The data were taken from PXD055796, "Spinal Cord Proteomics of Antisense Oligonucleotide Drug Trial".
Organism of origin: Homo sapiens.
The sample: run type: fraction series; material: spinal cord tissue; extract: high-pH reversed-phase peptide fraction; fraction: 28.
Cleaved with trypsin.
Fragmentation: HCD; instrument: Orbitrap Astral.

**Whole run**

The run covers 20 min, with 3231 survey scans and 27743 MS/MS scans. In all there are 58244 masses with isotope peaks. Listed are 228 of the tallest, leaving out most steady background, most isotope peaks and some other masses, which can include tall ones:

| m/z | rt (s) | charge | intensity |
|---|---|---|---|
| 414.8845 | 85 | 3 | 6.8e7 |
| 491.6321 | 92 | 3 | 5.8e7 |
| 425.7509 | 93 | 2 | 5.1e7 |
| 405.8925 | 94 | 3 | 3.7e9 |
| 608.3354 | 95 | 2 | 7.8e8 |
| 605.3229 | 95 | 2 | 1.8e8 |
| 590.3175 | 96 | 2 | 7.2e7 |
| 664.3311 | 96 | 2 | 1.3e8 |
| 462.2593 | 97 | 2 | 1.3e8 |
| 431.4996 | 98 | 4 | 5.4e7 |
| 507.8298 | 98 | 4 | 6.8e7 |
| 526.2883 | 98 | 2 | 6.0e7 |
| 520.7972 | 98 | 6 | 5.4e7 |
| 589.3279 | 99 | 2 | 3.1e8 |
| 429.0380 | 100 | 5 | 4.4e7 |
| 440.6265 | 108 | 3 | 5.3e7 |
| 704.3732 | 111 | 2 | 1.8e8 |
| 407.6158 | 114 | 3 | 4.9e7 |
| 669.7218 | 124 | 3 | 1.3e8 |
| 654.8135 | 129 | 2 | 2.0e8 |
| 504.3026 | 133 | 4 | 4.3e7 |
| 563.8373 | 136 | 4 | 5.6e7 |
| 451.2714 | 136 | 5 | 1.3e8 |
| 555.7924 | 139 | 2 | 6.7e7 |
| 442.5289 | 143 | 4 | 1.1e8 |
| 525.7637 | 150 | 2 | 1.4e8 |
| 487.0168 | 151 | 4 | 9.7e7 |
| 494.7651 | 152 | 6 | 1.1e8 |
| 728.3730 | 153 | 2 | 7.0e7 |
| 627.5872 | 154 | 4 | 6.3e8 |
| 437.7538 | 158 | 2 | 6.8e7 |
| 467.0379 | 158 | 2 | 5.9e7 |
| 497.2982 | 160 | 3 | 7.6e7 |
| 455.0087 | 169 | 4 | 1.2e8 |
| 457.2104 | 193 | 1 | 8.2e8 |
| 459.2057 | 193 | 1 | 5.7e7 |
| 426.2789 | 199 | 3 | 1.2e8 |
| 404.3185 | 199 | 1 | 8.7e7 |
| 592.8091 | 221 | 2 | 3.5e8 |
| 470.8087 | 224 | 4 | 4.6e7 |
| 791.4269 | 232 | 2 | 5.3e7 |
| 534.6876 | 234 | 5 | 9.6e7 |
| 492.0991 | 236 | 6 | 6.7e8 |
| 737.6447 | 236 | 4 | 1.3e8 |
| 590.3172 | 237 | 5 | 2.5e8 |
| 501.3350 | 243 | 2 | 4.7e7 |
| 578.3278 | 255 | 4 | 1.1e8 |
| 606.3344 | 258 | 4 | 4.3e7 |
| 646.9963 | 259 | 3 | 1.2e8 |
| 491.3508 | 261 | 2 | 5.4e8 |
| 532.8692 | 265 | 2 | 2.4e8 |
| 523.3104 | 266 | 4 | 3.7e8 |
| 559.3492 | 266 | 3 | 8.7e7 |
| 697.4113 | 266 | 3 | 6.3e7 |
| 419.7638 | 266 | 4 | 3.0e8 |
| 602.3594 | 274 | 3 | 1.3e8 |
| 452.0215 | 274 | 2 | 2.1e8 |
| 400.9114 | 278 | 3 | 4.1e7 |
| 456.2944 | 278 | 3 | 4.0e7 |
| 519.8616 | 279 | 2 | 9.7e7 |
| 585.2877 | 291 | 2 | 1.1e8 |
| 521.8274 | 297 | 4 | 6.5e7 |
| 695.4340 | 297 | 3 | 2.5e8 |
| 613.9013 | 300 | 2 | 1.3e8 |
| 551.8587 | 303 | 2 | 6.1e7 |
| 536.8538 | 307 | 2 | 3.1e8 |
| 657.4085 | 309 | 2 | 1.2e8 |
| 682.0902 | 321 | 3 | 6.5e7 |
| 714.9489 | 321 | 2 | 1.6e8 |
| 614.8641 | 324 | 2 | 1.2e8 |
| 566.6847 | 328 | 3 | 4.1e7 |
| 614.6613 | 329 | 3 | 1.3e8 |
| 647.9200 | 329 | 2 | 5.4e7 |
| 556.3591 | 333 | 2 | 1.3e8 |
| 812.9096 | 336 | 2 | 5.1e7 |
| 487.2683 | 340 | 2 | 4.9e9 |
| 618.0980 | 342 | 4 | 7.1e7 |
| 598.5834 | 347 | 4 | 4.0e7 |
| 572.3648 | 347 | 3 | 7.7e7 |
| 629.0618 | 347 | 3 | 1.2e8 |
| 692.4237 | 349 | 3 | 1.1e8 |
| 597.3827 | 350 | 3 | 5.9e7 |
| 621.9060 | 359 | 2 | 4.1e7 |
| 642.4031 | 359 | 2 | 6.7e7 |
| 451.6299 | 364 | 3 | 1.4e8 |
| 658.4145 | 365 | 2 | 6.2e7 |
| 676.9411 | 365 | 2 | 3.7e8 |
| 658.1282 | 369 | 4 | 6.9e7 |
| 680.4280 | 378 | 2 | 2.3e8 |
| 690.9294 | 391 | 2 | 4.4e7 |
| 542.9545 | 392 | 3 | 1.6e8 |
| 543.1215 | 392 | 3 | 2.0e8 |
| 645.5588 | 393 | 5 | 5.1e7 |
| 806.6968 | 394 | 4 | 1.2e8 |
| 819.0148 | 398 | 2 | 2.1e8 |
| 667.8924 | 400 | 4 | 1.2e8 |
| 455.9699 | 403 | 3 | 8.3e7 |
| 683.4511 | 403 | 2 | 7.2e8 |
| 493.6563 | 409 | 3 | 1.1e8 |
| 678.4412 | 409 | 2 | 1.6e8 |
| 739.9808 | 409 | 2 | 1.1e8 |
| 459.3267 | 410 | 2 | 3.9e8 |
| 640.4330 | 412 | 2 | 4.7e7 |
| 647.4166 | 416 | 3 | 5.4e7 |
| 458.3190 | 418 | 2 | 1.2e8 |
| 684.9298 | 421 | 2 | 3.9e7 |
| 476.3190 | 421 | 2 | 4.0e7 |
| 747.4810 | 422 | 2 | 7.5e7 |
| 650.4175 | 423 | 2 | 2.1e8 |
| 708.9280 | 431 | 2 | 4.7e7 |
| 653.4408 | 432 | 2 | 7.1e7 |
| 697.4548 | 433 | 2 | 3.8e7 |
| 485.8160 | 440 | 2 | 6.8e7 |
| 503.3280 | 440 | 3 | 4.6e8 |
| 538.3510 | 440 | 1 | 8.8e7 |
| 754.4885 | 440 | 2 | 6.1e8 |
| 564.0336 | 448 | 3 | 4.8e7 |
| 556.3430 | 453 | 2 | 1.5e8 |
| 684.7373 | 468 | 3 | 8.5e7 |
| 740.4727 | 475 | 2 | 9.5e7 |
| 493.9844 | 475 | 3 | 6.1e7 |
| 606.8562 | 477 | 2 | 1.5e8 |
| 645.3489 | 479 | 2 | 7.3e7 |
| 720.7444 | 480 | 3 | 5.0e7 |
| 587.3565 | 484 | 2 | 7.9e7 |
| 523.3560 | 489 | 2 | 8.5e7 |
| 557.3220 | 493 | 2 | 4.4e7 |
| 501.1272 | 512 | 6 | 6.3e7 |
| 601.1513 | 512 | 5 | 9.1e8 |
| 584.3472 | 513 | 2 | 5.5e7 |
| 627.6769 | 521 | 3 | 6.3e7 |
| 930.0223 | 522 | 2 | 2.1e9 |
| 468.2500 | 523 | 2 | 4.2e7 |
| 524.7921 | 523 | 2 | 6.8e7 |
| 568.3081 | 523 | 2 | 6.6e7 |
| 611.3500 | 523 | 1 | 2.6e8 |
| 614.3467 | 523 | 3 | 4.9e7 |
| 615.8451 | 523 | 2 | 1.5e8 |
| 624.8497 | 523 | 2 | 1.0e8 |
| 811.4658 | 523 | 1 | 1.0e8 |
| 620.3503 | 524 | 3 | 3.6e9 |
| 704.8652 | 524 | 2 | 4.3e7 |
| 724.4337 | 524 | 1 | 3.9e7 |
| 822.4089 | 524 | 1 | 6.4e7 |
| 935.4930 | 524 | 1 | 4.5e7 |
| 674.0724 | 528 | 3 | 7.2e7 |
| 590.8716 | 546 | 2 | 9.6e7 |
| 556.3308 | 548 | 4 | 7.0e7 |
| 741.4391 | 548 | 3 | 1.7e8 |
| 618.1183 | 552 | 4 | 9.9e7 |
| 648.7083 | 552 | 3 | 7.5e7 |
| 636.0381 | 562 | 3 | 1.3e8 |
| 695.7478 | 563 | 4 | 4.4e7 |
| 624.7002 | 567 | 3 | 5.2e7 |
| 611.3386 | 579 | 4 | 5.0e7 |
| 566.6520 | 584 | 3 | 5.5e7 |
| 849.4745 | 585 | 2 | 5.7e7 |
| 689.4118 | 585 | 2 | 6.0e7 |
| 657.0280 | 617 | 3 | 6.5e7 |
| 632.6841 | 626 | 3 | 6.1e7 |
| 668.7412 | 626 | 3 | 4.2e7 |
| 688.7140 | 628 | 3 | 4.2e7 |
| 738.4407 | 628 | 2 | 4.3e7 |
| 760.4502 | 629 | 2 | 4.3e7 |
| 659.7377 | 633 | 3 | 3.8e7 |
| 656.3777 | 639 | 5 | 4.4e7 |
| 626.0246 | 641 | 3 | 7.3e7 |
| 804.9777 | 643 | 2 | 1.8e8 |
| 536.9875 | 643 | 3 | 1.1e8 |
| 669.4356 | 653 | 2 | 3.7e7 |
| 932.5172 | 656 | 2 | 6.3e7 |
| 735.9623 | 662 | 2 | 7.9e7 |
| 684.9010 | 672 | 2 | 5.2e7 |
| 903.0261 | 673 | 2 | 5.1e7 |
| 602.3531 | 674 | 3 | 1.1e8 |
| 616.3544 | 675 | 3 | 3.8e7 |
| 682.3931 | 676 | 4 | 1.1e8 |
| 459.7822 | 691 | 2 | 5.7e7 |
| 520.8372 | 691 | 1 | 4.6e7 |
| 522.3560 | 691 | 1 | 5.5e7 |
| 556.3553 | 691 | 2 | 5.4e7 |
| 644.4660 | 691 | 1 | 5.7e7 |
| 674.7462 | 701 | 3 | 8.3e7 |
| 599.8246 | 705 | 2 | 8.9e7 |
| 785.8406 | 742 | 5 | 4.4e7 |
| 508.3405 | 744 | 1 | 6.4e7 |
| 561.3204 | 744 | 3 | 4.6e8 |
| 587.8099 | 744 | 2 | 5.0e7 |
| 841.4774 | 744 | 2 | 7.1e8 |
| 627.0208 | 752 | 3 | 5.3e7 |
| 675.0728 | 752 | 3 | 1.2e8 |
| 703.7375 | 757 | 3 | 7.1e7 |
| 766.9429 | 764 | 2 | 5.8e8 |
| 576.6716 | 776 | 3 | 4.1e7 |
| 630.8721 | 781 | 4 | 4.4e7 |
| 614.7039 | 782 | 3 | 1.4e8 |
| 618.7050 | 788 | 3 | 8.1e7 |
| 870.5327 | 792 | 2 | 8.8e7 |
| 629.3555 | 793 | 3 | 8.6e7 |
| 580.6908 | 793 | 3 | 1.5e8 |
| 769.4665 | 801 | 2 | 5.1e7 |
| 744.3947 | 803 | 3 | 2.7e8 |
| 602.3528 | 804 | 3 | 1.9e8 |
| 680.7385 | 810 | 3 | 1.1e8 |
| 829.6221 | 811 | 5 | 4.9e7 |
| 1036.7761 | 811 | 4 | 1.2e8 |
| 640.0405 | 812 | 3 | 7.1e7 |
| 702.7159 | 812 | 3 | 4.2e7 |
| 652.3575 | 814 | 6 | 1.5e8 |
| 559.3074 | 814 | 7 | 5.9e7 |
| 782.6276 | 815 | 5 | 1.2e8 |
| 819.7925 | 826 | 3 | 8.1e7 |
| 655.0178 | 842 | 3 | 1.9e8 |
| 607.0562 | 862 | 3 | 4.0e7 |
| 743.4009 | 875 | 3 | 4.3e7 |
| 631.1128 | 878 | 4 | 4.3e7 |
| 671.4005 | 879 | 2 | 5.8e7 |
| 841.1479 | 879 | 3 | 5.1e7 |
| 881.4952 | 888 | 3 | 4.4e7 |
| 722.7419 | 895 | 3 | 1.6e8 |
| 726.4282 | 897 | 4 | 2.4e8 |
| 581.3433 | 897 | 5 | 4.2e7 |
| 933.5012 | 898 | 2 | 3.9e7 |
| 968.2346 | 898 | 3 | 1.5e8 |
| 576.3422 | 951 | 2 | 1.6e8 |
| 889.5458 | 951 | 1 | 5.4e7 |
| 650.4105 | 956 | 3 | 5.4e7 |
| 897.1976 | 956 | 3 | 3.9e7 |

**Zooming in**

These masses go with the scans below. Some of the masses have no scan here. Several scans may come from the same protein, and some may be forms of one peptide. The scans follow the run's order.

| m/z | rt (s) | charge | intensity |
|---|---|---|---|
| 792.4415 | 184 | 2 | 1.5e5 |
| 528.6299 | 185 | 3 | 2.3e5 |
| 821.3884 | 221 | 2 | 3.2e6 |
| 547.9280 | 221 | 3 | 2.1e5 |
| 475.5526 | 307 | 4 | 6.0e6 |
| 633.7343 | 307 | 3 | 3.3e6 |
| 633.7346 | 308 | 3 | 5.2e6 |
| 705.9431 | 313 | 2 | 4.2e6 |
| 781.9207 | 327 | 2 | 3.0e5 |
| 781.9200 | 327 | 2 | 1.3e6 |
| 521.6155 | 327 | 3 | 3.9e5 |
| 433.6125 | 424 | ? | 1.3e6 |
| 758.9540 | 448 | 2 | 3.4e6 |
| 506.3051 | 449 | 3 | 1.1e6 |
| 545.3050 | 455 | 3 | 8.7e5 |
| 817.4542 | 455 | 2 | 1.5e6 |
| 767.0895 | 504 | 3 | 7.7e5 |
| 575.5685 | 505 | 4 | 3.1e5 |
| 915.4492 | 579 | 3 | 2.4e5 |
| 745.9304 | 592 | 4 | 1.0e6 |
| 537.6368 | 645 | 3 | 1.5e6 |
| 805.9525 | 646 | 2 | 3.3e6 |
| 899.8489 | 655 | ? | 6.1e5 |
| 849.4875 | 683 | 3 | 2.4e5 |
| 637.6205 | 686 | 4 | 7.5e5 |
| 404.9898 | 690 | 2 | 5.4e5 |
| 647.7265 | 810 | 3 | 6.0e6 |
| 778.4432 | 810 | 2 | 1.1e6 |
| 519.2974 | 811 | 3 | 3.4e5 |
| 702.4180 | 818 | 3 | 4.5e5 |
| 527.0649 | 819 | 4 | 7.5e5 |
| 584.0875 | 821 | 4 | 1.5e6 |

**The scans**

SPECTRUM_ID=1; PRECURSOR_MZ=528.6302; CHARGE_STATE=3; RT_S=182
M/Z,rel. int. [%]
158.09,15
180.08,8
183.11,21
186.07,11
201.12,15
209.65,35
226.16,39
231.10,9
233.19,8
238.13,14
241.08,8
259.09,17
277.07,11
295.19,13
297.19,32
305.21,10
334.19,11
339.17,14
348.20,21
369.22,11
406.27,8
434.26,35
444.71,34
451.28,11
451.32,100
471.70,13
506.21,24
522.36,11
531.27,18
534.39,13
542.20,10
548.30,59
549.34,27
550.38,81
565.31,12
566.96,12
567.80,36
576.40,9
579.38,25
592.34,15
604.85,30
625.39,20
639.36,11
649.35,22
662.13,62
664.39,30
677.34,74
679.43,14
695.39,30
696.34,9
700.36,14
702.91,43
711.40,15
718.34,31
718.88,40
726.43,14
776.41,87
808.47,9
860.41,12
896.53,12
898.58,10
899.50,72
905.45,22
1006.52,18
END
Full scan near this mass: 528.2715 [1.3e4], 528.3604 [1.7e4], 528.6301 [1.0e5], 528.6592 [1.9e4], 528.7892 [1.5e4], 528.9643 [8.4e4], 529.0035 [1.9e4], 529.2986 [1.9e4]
Candidates:
  [TMTpro]-ENEVEEVK[TMTpro] (firm)
Protein: SERPINE1 mRNA-binding protein 1 (SERBP1, Q8NC51)
Identified fragments: y1(2+) 226.16 | whole tag 305.21 | b1 434.26 | y1 451.32 | b2-NH3 531.27 | b2 548.30 | y2 550.38 | a3 649.35 | b3 677.34 | y3 679.43 | b4 776.41 | y4 808.47 | b5 905.45

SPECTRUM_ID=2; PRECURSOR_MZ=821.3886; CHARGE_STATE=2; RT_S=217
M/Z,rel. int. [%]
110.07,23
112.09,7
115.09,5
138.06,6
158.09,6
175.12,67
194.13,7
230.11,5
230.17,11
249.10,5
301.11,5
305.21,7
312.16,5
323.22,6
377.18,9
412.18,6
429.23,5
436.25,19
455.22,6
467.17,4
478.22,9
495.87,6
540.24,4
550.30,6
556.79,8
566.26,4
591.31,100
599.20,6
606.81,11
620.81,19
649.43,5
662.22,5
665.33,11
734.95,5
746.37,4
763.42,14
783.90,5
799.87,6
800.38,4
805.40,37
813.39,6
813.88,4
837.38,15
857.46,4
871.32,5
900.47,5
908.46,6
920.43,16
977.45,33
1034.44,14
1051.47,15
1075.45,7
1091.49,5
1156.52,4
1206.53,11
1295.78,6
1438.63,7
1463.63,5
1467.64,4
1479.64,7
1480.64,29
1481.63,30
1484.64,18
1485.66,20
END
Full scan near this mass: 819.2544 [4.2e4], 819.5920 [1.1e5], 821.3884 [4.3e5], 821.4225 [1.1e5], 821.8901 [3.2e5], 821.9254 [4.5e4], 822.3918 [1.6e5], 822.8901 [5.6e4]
Candidates:
  [TMTpro]-MNN[Deamidated]GDVDLTSDR (firm)
Protein: Contactin-1 (CNTN1, Q12860)
Identified fragments: imm(R-NH3) 112.09 | y1-NH3 158.09 | y1 175.12 | whole tag 305.21 | y3 377.18 | internal VDLT 429.23 | b1 436.25 | y4 478.22 | b2 550.30 | y5 591.31 | b3 665.33 | y7 805.40 | b5 837.38 | y8 920.43 | y9 977.45 | b7-NH3 1034.44 | b7 1051.47 | y10-NH3 1075.45 | y11 1206.53 | b11 1467.64

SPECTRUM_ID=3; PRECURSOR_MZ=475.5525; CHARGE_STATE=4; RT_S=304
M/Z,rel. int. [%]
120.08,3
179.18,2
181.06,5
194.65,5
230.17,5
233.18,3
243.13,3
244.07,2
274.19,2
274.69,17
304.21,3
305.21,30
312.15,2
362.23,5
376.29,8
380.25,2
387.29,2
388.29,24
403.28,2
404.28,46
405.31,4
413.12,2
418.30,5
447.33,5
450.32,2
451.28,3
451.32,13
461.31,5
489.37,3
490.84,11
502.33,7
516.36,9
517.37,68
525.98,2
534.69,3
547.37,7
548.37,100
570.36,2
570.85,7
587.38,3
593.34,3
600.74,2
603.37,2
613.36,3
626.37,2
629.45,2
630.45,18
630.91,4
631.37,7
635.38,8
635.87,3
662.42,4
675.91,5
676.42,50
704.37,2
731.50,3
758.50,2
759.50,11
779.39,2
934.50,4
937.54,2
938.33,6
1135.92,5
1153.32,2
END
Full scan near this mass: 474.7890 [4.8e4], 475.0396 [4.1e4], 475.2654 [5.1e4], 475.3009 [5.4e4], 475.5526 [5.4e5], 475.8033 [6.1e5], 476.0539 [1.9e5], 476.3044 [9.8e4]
Candidates:
  [TMTpro]-VIIEC[Carbamidomethyl]K[TMTpro]PK[TMTpro] (firm)
Protein: Contactin-1 (CNTN1, Q12860)
Identified fragments: internal IE 243.13 | y2(2+) 274.69 | whole tag 305.21 | a1 376.29 | b1 404.28 | y1 451.32 | a2 489.37 | y3(2+) 490.84 | b2 517.37 | y2 548.37 | y4(2+) 570.85 | internal C[Carbamidomethyl]K[TMTpro] 593.34 | y5-H2O(2+) 626.37 | b3 630.45 | y5(2+) 635.38 | b6(2+) 676.42 | a4 731.50 | b4 759.50

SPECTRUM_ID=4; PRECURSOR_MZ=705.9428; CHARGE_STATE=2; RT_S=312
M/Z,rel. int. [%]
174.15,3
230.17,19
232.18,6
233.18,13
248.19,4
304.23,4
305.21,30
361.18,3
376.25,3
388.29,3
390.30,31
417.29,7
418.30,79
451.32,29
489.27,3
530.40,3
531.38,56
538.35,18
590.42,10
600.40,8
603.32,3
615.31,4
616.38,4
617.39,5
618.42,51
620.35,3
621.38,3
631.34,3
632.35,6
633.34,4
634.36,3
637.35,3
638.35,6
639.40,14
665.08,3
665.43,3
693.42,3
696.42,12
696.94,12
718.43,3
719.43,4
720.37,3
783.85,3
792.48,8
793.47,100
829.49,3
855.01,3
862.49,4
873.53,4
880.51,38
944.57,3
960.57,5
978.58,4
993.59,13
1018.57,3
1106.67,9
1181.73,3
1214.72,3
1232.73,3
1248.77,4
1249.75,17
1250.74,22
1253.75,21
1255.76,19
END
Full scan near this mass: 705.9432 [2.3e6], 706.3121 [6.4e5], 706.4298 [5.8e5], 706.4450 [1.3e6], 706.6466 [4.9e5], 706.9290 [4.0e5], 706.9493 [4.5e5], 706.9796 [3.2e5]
Candidates:
  [TMTpro]-LLSPGTSK[TMTpro] (firm)
Protein: Intersectin-1 (ITSN1, Q15811)
Identified fragments: whole tag 305.21 | a1 390.30 | b1 418.30 | y1 451.32 | b2 531.38 | y2 538.35 | a3 590.42 | b3-H2O 600.40 | b3 618.42 | y3-H2O 621.38 | y3 639.40 | y4 696.42 | parent-H2O(2+) 696.94 | y5 793.47 | y6-H2O 862.49 | b6 873.53 | y6 880.51 | b7 960.57 | y7 993.59

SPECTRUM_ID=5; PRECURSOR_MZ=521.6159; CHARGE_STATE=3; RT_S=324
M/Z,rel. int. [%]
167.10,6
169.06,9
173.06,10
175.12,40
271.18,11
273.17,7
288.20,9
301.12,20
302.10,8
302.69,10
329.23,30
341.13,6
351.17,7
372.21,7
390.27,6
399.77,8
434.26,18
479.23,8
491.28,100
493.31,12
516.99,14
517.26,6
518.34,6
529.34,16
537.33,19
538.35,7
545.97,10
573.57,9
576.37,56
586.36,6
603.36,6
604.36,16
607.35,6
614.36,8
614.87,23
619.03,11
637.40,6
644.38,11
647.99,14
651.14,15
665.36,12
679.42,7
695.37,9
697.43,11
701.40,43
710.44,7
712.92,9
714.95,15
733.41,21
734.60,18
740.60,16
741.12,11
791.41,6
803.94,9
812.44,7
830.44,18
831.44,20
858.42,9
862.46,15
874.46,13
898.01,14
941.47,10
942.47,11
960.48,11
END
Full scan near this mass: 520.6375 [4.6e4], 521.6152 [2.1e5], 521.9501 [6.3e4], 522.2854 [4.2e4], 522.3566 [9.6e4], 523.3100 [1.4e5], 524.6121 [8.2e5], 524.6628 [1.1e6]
Candidates:
  [TMTpro]-EGLEEGDQILR (firm)
Protein: Tight junction protein 1 (TJP1, Q07157)
Identified fragments: internal GD 173.06 | y1 175.12 | y2-NH3 271.18 | y2 288.20 | internal GDQ 301.12 | internal EGD 302.10 | b1 434.26 | b2 491.28 | y4 529.34 | a3 576.37 | b3-H2O 586.36 | b3 604.36 | y5 644.38 | y6 701.40 | b4 733.41 | y7-H2O 812.44 | y7 830.44 | b5 862.46 | y8-H2O 941.47 | y8-NH3 942.47

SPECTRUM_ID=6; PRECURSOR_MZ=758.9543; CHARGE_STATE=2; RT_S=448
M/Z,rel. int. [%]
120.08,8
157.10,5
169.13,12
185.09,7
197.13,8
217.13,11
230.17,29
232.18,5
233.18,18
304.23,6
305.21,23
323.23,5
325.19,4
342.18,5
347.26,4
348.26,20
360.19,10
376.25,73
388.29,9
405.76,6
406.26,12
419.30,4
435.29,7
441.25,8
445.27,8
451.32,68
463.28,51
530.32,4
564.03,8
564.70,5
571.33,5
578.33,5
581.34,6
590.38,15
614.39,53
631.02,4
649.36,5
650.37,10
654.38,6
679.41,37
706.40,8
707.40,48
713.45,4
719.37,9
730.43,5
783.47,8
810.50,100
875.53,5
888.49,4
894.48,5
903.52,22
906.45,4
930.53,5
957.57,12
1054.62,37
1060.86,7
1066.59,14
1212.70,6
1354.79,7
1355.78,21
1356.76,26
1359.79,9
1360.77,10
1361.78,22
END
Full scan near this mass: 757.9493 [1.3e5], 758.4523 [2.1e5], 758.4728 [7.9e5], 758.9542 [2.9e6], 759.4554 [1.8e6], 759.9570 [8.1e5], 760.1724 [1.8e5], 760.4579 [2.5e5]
Candidates:
  [TMTpro]-ASPFPVYK[TMTpro] (firm)
Protein: Contactin-1 (CNTN1, Q12860)
Identified fragments: imm(F) 120.08 | internal SP-CO 157.10 | internal PV-CO 169.13 | internal SP 185.09 | internal PV 197.13 | whole tag 305.21 | internal PFP 342.18 | a1 348.26 | internal PVY 360.19 | b1 376.25 | y4(2+) 405.76 | a2 435.29 | internal PFPV 441.25 | b2-H2O 445.27 | y1 451.32 | b2 463.28 | y7(2+) 571.33 | y2 614.39 | a4 679.41 | b4 707.40 | y3 713.45 | y4 810.50 | a6 875.53 | b6 903.52 | y5 957.57 | y6 1054.62 | b7 1066.59

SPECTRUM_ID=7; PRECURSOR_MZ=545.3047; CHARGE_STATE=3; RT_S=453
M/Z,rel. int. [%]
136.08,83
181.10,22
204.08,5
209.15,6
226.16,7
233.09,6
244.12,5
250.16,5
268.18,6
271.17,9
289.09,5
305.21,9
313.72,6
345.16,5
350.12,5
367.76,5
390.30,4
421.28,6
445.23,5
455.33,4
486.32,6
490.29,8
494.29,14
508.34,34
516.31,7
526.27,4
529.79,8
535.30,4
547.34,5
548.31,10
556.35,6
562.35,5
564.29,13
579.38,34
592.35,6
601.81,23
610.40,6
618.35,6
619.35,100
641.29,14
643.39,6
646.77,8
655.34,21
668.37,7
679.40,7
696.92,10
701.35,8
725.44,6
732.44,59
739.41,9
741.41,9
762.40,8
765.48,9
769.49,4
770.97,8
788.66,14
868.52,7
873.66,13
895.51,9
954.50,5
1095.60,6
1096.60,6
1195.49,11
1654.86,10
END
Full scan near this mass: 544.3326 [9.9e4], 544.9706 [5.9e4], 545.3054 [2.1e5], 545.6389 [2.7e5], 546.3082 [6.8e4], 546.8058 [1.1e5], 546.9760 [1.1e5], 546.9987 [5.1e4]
Candidates:
  [TMTpro]-GWALYC[Carbamidomethyl]AGK[TMTpro] (firm)
Protein: Sepiapterin reductase (SPR, P35270)
Identified fragments: imm(Y) 136.08 | y1(2+) 226.16 | internal C[Carbamidomethyl]AG 289.09 | whole tag 305.21 | y2 508.34 | b2 548.31 | y3-NH3 562.35 | y3 579.38 | b3 619.35 | b4 732.44 | y4 739.41 | b5 895.51

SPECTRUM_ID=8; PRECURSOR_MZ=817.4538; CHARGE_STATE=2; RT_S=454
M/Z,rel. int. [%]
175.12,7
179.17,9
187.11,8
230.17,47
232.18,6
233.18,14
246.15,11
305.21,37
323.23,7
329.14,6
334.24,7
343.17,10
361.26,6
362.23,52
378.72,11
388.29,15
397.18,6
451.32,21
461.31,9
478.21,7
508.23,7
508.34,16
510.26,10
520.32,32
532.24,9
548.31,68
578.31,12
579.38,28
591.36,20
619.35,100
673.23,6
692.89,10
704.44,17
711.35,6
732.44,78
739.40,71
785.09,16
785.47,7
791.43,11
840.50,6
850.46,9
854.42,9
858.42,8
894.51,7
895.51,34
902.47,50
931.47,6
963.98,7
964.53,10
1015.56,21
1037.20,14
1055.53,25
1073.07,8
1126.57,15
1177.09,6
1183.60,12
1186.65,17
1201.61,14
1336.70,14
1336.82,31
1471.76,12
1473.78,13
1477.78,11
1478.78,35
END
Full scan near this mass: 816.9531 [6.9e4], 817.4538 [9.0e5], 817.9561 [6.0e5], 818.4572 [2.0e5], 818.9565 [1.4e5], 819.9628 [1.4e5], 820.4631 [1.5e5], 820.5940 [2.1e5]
The same neutral mass as scan 7, at another charge and at about the same time. The peaks in common include that scan's b2, b3, b4, b5, y2, y3 and y4.
Candidates:
  [TMTpro]-GWALYC[Carbamidomethyl]AGK[TMTpro] (firm)
Protein: Sepiapterin reductase (SPR, P35270)
Identified fragments: whole tag 305.21 | a1 334.24 | b1 362.23 | y1 451.32 | y2 508.34 | a2 520.32 | b2 548.31 | y3 579.38 | a3 591.36 | b3 619.35 | a4 704.44 | b4 732.44 | y4 739.40 | b5 895.51 | y5 902.47 | y6 1015.56 | b6 1055.53 | b7 1126.57 | b8 1183.60

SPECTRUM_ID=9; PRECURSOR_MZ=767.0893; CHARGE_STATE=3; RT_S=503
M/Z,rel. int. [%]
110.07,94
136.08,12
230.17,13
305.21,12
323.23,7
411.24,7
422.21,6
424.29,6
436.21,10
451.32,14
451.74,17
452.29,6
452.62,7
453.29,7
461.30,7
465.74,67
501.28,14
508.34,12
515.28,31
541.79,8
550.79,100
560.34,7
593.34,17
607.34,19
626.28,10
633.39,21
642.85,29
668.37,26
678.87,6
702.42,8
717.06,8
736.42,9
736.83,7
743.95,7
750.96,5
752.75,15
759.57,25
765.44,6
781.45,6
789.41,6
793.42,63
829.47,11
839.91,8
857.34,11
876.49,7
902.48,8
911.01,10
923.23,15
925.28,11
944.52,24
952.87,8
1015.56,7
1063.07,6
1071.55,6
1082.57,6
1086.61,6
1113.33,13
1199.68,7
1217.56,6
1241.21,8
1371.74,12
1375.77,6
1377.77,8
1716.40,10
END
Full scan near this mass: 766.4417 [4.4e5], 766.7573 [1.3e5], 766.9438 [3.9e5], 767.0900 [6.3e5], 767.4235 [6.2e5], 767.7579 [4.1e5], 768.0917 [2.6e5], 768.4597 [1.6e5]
Candidates:
  [TMTpro]-GVTAC[Carbamidomethyl]HVALAAYLC[Carbamidomethyl]GK[TMTpro] (firm)
Protein: Thiosulfate sulfurtransferase (TST, Q16762)
Identified fragments: imm(H) 110.07 | imm(Y) 136.08 | whole tag 305.21 | y1 451.32 | b2 461.30 | b6(2+) 465.74 | y2 508.34 | b7(2+) 515.28 | b8-H2O(2+) 541.79 | b8(2+) 550.79 | b9(2+) 607.34 | b4 633.39 | b10(2+) 642.85 | y3 668.37 | y4 781.45 | b5 793.42 | y5 944.52 | y6 1015.56 | b8-H2O 1082.57 | y8 1199.68

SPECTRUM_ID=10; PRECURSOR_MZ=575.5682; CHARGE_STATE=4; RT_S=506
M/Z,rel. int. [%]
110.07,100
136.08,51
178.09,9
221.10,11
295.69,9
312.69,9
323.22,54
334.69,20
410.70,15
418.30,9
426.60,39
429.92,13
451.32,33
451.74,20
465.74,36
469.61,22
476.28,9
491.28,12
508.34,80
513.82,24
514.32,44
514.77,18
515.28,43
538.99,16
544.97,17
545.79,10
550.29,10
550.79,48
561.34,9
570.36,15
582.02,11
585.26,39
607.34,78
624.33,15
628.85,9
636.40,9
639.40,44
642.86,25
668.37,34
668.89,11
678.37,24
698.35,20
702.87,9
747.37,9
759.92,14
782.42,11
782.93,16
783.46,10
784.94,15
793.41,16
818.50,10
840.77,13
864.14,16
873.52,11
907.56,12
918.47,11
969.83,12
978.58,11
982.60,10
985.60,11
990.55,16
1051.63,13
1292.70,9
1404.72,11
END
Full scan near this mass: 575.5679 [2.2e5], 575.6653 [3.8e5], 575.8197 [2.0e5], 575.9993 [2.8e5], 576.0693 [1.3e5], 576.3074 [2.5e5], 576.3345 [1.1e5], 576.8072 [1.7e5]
The same neutral mass as scan 9, in a different charge state and at about the same time. The peaks in common include that scan's b6(2+), b7(2+), b8(2+), b9(2+), b10(2+), y1, y2 and y3.
Candidates:
  [TMTpro]-GVTAC[Carbamidomethyl]HVALAAYLC[Carbamidomethyl]GK[TMTpro] (firm)
Protein: Thiosulfate sulfurtransferase (TST, Q16762)
Identified fragments: imm(H) 110.07 | imm(Y) 136.08 | y3(2+) 334.69 | y1 451.32 | b6(2+) 465.74 | y2 508.34 | b7(2+) 515.28 | b8(2+) 550.79 | b9(2+) 607.34 | b10(2+) 642.86 | y3 668.37 | b11(2+) 678.37 | b5 793.41

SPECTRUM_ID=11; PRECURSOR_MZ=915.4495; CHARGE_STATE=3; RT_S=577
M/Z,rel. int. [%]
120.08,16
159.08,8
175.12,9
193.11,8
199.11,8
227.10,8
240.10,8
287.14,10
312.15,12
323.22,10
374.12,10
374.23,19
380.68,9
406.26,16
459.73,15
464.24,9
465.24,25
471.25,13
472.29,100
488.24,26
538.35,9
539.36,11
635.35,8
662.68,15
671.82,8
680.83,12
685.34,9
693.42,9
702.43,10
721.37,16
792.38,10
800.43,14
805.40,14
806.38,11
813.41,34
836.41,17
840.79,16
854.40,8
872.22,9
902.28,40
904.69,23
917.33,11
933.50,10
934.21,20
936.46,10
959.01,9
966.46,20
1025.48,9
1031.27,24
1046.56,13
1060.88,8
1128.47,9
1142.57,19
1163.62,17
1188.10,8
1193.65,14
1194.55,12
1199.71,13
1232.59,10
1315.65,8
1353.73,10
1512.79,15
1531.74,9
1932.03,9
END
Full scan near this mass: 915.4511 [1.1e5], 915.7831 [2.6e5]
Candidates:
  [TMTpro]-C[Carbamidomethyl]PENLGEQQLESLEPEDPSLR (good)
Protein: Actin filament-associated protein 1-like 2 (AFAP1L2, Q8N4X5)
Identified fragments: y1 175.12 | b1 465.24 | y4 472.29 | y18(3+) 685.34 | b4 805.40 | y7 813.41 | y10 1142.57 | b8 1232.59

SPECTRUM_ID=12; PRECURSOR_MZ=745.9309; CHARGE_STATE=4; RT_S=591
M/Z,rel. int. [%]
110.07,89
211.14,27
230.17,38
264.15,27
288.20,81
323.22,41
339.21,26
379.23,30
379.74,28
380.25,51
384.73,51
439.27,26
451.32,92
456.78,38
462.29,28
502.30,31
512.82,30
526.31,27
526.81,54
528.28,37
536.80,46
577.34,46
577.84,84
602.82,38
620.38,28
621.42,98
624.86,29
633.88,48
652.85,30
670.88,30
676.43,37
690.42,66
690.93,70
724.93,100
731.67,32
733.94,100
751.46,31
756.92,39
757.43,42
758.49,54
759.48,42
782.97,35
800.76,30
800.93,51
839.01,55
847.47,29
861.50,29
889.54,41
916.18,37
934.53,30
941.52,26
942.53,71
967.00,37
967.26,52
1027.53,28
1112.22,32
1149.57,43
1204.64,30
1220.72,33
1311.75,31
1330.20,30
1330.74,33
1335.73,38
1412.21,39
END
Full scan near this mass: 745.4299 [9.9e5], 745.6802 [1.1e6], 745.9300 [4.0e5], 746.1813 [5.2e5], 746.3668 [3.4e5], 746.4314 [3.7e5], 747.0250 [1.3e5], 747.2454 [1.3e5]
Candidates:
  [TMTpro]-EK[TMTpro]GETLLSPLVMC[Carbamidomethyl]GPHGLK[TMTpro] via the M+2 peak (firm)
Protein: Tight junction protein 1 (TJP1, Q07157)
Identified fragments: imm(H) 110.07 | y4(2+) 379.74 | y1 451.32 | y6(2+) 456.78 | b3(2+) 462.29 | b4(2+) 526.81 | y7-NH3(2+) 528.28 | y7(2+) 536.80 | b5(2+) 577.34 | b5(2+) isotope 577.84 | y3 621.42 | b6(2+) 633.88 | b7(2+) 690.42 | b7(2+) isotope 690.93 | b8-H2O(2+) 724.93 | b8(2+) 733.94 | y11(2+) 756.92 | y11(2+) isotope 757.43 | y4 758.49 | b10(2+) 839.01

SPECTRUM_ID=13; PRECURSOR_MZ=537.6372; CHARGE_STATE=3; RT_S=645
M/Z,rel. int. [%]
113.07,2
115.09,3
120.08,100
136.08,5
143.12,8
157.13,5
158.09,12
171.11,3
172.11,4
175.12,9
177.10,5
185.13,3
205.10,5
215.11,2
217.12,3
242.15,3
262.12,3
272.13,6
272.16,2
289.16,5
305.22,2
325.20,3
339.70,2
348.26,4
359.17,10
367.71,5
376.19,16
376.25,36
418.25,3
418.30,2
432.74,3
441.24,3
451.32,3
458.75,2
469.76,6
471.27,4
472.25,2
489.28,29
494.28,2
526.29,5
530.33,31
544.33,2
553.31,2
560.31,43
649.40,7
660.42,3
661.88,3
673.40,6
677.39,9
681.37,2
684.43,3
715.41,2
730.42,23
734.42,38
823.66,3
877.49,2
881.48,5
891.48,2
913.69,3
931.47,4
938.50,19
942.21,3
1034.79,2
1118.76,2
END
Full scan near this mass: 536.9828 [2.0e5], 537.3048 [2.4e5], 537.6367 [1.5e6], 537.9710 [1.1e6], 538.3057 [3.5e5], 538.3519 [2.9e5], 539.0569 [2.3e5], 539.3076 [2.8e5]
Candidates:
  [TMTpro]-APGFGFGIAISGGR (firm)
Protein: Tight junction protein 1 (TJP1, Q07157)
Identified fragments: imm(F) 120.08 | internal GI-CO 143.12 | internal IA-CO 157.13 | y1-NH3 158.09 | internal GI 171.11 | y1 175.12 | internal GF-CO 177.10 | internal IA 185.13 | internal GF 205.10 | y2-NH3 215.11 | internal GIA 242.15 | internal GFG 262.12 | y3-NH3 272.13 | internal AIS 272.16 | y3 289.16 | a1 348.26 | y4-NH3 359.17 | y4 376.19 | b1 376.25 | y10-H2O(2+) 458.75 | y5-H2O 471.27 | y5-NH3 472.25 | y5 489.28 | b3 530.33 | y6 560.31 | a4 649.40 | y7 673.40 | b4 677.39 | y8 730.42 | b5 734.42 | y9 877.49 | b6 881.48 | b7 938.50

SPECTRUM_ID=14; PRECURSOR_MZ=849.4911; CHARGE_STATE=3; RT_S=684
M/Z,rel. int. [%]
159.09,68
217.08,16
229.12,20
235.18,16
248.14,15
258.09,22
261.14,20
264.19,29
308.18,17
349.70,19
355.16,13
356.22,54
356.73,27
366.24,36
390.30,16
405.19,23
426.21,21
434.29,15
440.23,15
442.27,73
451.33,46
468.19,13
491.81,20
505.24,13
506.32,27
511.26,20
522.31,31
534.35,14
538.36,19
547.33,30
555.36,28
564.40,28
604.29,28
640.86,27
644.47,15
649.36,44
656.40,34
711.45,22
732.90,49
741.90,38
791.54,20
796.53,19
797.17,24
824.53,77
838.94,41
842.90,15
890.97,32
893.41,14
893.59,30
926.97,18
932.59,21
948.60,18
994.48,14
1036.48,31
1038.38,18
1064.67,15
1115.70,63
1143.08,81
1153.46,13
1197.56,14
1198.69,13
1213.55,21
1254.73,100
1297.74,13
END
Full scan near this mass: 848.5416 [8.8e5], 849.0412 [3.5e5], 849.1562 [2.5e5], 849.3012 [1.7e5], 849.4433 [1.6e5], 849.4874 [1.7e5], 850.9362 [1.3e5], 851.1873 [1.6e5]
Candidates:
  [TMTpro]-HLVGLWTADNATATNLLK[TMTpro] (firm)
Protein: DnaJ homolog subfamily C member 13 (DNAJC13, O75165)
Identified fragments: imm(W) 159.09 | b4(2+) 356.22 | y1-NH3 434.29 | b1 442.27 | y1 451.33 | b7-H2O(2+) 547.33 | b2 555.36 | y2 564.40 | b9(2+) 649.36 | b4 711.45 | b11-H2O(2+) 732.90 | b11(2+) 741.90 | y4 791.54 | a5 796.53 | b5 824.53 | b15-NH3(2+) 926.97 | y7 1064.67 | b9 1297.74

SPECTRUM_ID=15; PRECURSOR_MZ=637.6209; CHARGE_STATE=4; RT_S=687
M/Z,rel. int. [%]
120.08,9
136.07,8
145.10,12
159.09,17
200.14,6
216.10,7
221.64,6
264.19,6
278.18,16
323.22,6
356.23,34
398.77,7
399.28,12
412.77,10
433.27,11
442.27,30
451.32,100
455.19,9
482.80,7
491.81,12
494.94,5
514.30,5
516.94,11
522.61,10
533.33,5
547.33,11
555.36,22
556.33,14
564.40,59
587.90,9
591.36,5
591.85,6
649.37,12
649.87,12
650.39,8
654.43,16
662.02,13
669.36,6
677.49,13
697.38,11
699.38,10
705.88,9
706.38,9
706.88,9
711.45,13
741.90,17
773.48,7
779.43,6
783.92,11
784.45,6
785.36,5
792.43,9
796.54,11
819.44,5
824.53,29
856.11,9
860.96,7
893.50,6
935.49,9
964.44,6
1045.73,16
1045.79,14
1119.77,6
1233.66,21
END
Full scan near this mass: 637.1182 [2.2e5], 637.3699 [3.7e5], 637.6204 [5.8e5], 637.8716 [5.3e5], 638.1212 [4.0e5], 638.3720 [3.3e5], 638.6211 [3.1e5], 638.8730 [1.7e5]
Candidates:
  [TMTpro]-HLVGLWTADNATATNLLK[TMTpro] via the M+1 peak (firm)
Protein: DnaJ homolog subfamily C member 13 (DNAJC13, O75165)
Identified fragments: imm(W) 159.09 | internal TN 216.10 | b1(2+) 221.64 | b2(2+) 278.18 | b4(2+) 356.23 | b5(2+) 412.77 | b1 442.27 | y1 451.32 | b7-H2O(2+) 547.33 | b2 555.36 | b7(2+) 556.33 | y2 564.40 | b8(2+) 591.85 | b9(2+) 649.37 | b9(2+) isotope 649.87 | b3 654.43 | y3 677.49 | b10-H2O(2+) 697.38 | b10(2+) 706.38 | b10(2+) isotope 706.88 | b4 711.45 | b11(2+) 741.90 | b12-NH3(2+) 783.92 | b12(2+) 792.43 | a5 796.54 | b13-NH3(2+) 819.44 | b5 824.53 | b15(2+) 935.49

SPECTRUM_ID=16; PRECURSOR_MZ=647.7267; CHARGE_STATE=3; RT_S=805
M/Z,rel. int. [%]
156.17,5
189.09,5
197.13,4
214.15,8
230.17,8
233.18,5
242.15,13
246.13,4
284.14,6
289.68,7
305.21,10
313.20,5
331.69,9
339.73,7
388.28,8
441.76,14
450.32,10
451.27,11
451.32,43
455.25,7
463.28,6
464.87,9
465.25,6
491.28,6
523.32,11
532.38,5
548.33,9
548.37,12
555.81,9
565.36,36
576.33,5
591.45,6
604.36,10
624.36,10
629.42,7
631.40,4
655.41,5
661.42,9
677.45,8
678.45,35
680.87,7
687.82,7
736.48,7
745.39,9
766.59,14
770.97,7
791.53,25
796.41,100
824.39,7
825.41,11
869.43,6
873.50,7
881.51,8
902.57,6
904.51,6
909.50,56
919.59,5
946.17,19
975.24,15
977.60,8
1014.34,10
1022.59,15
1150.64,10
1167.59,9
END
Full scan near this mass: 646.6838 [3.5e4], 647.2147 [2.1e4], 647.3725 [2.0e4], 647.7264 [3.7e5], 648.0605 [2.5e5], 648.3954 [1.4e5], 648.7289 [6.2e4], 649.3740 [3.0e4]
Candidates:
  [TMTpro]-FATGDIIQIINK[TMTpro] (firm)
Protein: 55 kDa erythrocyte membrane protein (MPP1, Q00013)
Identified fragments: internal IQ-CO 214.15 | internal IQ 242.15 | whole tag 305.21 | y3(2+) 339.73 | y1 451.32 | b2 523.32 | y2-NH3 548.33 | y2 565.36 | b3 624.36 | y3-NH3 661.42 | y3 678.45 | y4 791.53 | b5 796.41 | a6 881.51 | y5-NH3 902.57 | b6 909.50 | y5 919.59 | b7 1022.59 | b8 1150.64

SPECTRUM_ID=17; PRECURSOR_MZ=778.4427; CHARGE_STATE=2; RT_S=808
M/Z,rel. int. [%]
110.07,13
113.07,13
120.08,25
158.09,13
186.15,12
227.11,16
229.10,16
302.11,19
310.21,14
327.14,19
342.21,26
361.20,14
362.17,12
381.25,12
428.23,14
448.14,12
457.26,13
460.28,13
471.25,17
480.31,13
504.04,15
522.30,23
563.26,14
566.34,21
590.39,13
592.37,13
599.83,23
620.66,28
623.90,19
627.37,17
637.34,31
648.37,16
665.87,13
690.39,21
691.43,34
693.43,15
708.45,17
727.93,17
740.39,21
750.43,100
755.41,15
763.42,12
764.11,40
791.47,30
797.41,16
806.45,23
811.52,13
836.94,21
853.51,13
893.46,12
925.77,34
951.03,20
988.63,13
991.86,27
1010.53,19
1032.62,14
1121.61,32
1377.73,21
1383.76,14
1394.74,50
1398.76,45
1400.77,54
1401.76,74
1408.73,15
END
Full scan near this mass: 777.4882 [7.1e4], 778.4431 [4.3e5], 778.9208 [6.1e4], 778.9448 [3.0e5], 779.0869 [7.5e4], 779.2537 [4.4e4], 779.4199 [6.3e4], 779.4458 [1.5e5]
Candidates:
  [TMTpro]-TSVVDLLYWR (firm)
Protein: Reticulon-4 (RTN4, Q9NQC3)
Identified fragments: y1-NH3 158.09 | y2 361.20 | b3 592.37 | y4 637.34 | b4 691.43 | y5 750.43 | b5 806.45 | b7 1032.62

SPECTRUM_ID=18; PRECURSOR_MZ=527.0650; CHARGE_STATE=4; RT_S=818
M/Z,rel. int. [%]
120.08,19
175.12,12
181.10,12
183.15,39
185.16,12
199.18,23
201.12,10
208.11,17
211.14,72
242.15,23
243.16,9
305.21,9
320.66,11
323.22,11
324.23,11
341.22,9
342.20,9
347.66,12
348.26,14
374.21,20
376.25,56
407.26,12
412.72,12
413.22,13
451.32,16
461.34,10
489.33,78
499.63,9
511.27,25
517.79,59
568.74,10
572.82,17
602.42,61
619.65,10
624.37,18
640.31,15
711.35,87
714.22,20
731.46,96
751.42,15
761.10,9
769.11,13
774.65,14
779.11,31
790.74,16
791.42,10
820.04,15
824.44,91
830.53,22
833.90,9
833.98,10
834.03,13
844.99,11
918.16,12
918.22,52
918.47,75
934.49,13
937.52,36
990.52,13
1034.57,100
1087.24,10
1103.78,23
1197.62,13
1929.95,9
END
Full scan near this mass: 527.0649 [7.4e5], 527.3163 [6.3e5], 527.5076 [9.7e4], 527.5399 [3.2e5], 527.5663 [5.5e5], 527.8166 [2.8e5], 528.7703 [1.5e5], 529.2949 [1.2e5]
Candidates:
  [TMTpro]-ALIEVLQPLIAEHQAR (firm)
Protein: Tryptophan--tRNA ligase, cytoplasmic (WARS1, P23381)
Identified fragments: y1 175.12 | internal PL-CO 183.15 | internal PL 211.14 | internal LQ 242.15 | whole tag 305.21 | y5(2+) 320.66 | internal PLI 324.23 | internal VLQ 341.22 | internal IEV 342.20 | y6-NH3(2+) 347.66 | a1 348.26 | y3 374.21 | b1 376.25 | y7(2+) 412.72 | a2 461.34 | b2 489.33 | y4 511.27 | y9(2+) 517.79 | y10-H2O(2+) 572.82 | b3 602.42 | y5 640.31 | y6 711.35 | b4 731.46 | y7 824.44 | b5 830.53 | y8 937.52 | y9 1034.57

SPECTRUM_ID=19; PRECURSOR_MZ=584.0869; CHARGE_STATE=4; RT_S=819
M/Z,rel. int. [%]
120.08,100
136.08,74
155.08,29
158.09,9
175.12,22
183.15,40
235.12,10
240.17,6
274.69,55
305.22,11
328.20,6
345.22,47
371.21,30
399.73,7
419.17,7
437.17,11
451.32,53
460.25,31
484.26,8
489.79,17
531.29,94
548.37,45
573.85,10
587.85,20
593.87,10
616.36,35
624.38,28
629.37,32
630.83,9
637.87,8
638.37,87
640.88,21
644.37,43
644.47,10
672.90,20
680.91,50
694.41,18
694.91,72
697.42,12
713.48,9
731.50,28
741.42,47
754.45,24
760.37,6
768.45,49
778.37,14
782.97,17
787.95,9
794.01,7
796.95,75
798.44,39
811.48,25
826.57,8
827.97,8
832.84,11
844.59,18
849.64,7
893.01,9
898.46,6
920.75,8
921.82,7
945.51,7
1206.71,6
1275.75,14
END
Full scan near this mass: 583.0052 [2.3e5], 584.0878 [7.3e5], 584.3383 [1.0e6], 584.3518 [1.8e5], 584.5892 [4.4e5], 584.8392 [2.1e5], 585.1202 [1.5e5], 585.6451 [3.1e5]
Candidates:
  [TMTpro]-EAGFLRPVTIFGPIADVAR (firm)
Protein: Tight junction protein 1 (TJP1, Q07157)
Identified fragments: imm(F) 120.08 | internal GP 155.08 | y1-NH3 158.09 | y1 175.12 | whole tag 305.22 | y3-NH3 328.20 | y3 345.22 | y7(2+) 371.21 | y8(2+) 399.73 | y4 460.25 | b6(2+) 489.79 | y5 531.29 | b8(2+) 587.85 | b9-H2O(2+) 629.37 | b9(2+) 638.37 | y6 644.37 | b10(2+) 694.91 | y7 741.42 | b11(2+) 768.45 | b12-H2O(2+) 787.95 | b12(2+) 796.95 | y8 798.44 | b14-H2O(2+) 893.01 | y9 945.51 | b9 1275.75

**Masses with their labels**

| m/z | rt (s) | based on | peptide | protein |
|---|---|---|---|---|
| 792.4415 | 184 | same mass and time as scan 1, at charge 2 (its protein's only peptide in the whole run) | [TMTpro]-ENEVEEVK[TMTpro] | SERBP1 (rests on one peptide) |
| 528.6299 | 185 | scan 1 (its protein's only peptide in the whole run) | [TMTpro]-ENEVEEVK[TMTpro] | SERBP1 (rests on one peptide) |
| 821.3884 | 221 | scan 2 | [TMTpro]-MNN[Deamidated]GDVDLTSDR | CNTN1 |
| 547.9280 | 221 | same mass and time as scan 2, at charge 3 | [TMTpro]-MNN[Deamidated]GDVDLTSDR | CNTN1 |
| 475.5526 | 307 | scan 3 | [TMTpro]-VIIEC[Carbamidomethyl]K[TMTpro]PK[TMTpro] | CNTN1 |
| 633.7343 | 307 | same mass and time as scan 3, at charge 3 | [TMTpro]-VIIEC[Carbamidomethyl]K[TMTpro]PK[TMTpro] | CNTN1 |
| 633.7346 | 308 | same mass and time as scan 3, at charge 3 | [TMTpro]-VIIEC[Carbamidomethyl]K[TMTpro]PK[TMTpro] | CNTN1 |
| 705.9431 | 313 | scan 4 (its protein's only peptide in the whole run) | [TMTpro]-LLSPGTSK[TMTpro] | ITSN1 (rests on one peptide) |
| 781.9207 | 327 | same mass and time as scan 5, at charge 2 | [TMTpro]-EGLEEGDQILR | TJP1 |
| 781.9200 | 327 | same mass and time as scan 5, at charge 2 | [TMTpro]-EGLEEGDQILR | TJP1 |
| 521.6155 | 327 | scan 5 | [TMTpro]-EGLEEGDQILR | TJP1 |
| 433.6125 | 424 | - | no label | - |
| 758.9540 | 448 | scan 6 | [TMTpro]-ASPFPVYK[TMTpro] | CNTN1 |
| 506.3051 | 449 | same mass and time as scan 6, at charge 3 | [TMTpro]-ASPFPVYK[TMTpro] | CNTN1 |
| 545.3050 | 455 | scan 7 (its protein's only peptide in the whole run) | [TMTpro]-GWALYC[Carbamidomethyl]AGK[TMTpro] | SPR (rests on one peptide) |
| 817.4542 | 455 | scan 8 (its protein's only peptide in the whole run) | [TMTpro]-GWALYC[Carbamidomethyl]AGK[TMTpro] | SPR (rests on one peptide) |
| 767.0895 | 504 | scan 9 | [TMTpro]-GVTAC[Carbamidomethyl]HVALAAYLC[Carbamidomethyl]GK[TMTpro] | TST |
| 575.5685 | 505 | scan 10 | [TMTpro]-GVTAC[Carbamidomethyl]HVALAAYLC[Carbamidomethyl]GK[TMTpro] | TST |
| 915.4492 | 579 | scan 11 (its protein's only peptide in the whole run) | [TMTpro]-C[Carbamidomethyl]PENLGEQQLESLEPEDPSLR | AFAP1L2 (rests on one peptide) |
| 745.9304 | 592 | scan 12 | [TMTpro]-EK[TMTpro]GETLLSPLVMC[Carbamidomethyl]GPHGLK[TMTpro] via the M+2 peak | TJP1 |
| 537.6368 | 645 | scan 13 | [TMTpro]-APGFGFGIAISGGR | TJP1 |
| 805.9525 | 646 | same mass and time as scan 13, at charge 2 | [TMTpro]-APGFGFGIAISGGR | TJP1 |
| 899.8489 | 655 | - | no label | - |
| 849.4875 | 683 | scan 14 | [TMTpro]-HLVGLWTADNATATNLLK[TMTpro] | DNAJC13 |
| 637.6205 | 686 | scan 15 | [TMTpro]-HLVGLWTADNATATNLLK[TMTpro] via the M+1 peak | DNAJC13 |
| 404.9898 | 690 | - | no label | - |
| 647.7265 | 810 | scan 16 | [TMTpro]-FATGDIIQIINK[TMTpro] | MPP1 |
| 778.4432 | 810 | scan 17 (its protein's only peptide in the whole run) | [TMTpro]-TSVVDLLYWR | RTN4 (rests on one peptide) |
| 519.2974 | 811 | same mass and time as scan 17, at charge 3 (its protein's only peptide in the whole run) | [TMTpro]-TSVVDLLYWR | RTN4 (rests on one peptide) |
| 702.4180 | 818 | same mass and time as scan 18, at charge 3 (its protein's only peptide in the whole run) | [TMTpro]-ALIEVLQPLIAEHQAR | WARS1 (rests on one peptide) |
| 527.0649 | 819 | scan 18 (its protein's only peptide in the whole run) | [TMTpro]-ALIEVLQPLIAEHQAR | WARS1 (rests on one peptide) |
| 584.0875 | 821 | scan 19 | [TMTpro]-EAGFLRPVTIFGPIADVAR | TJP1 |

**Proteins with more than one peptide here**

- Scans 2, 3 and 6: 3 peptides of Contactin-1 (CNTN1, Q12860). These scans cover residues 69-76, 79-90 and 432-439 of its 1018 residues.
- Scans 5, 12, 13 and 19: 4 peptides of Tight junction protein 1 (TJP1, Q07157). These scans cover residues 29-42, 459-469, 640-658 and 1688-1706 of its 1748 residues.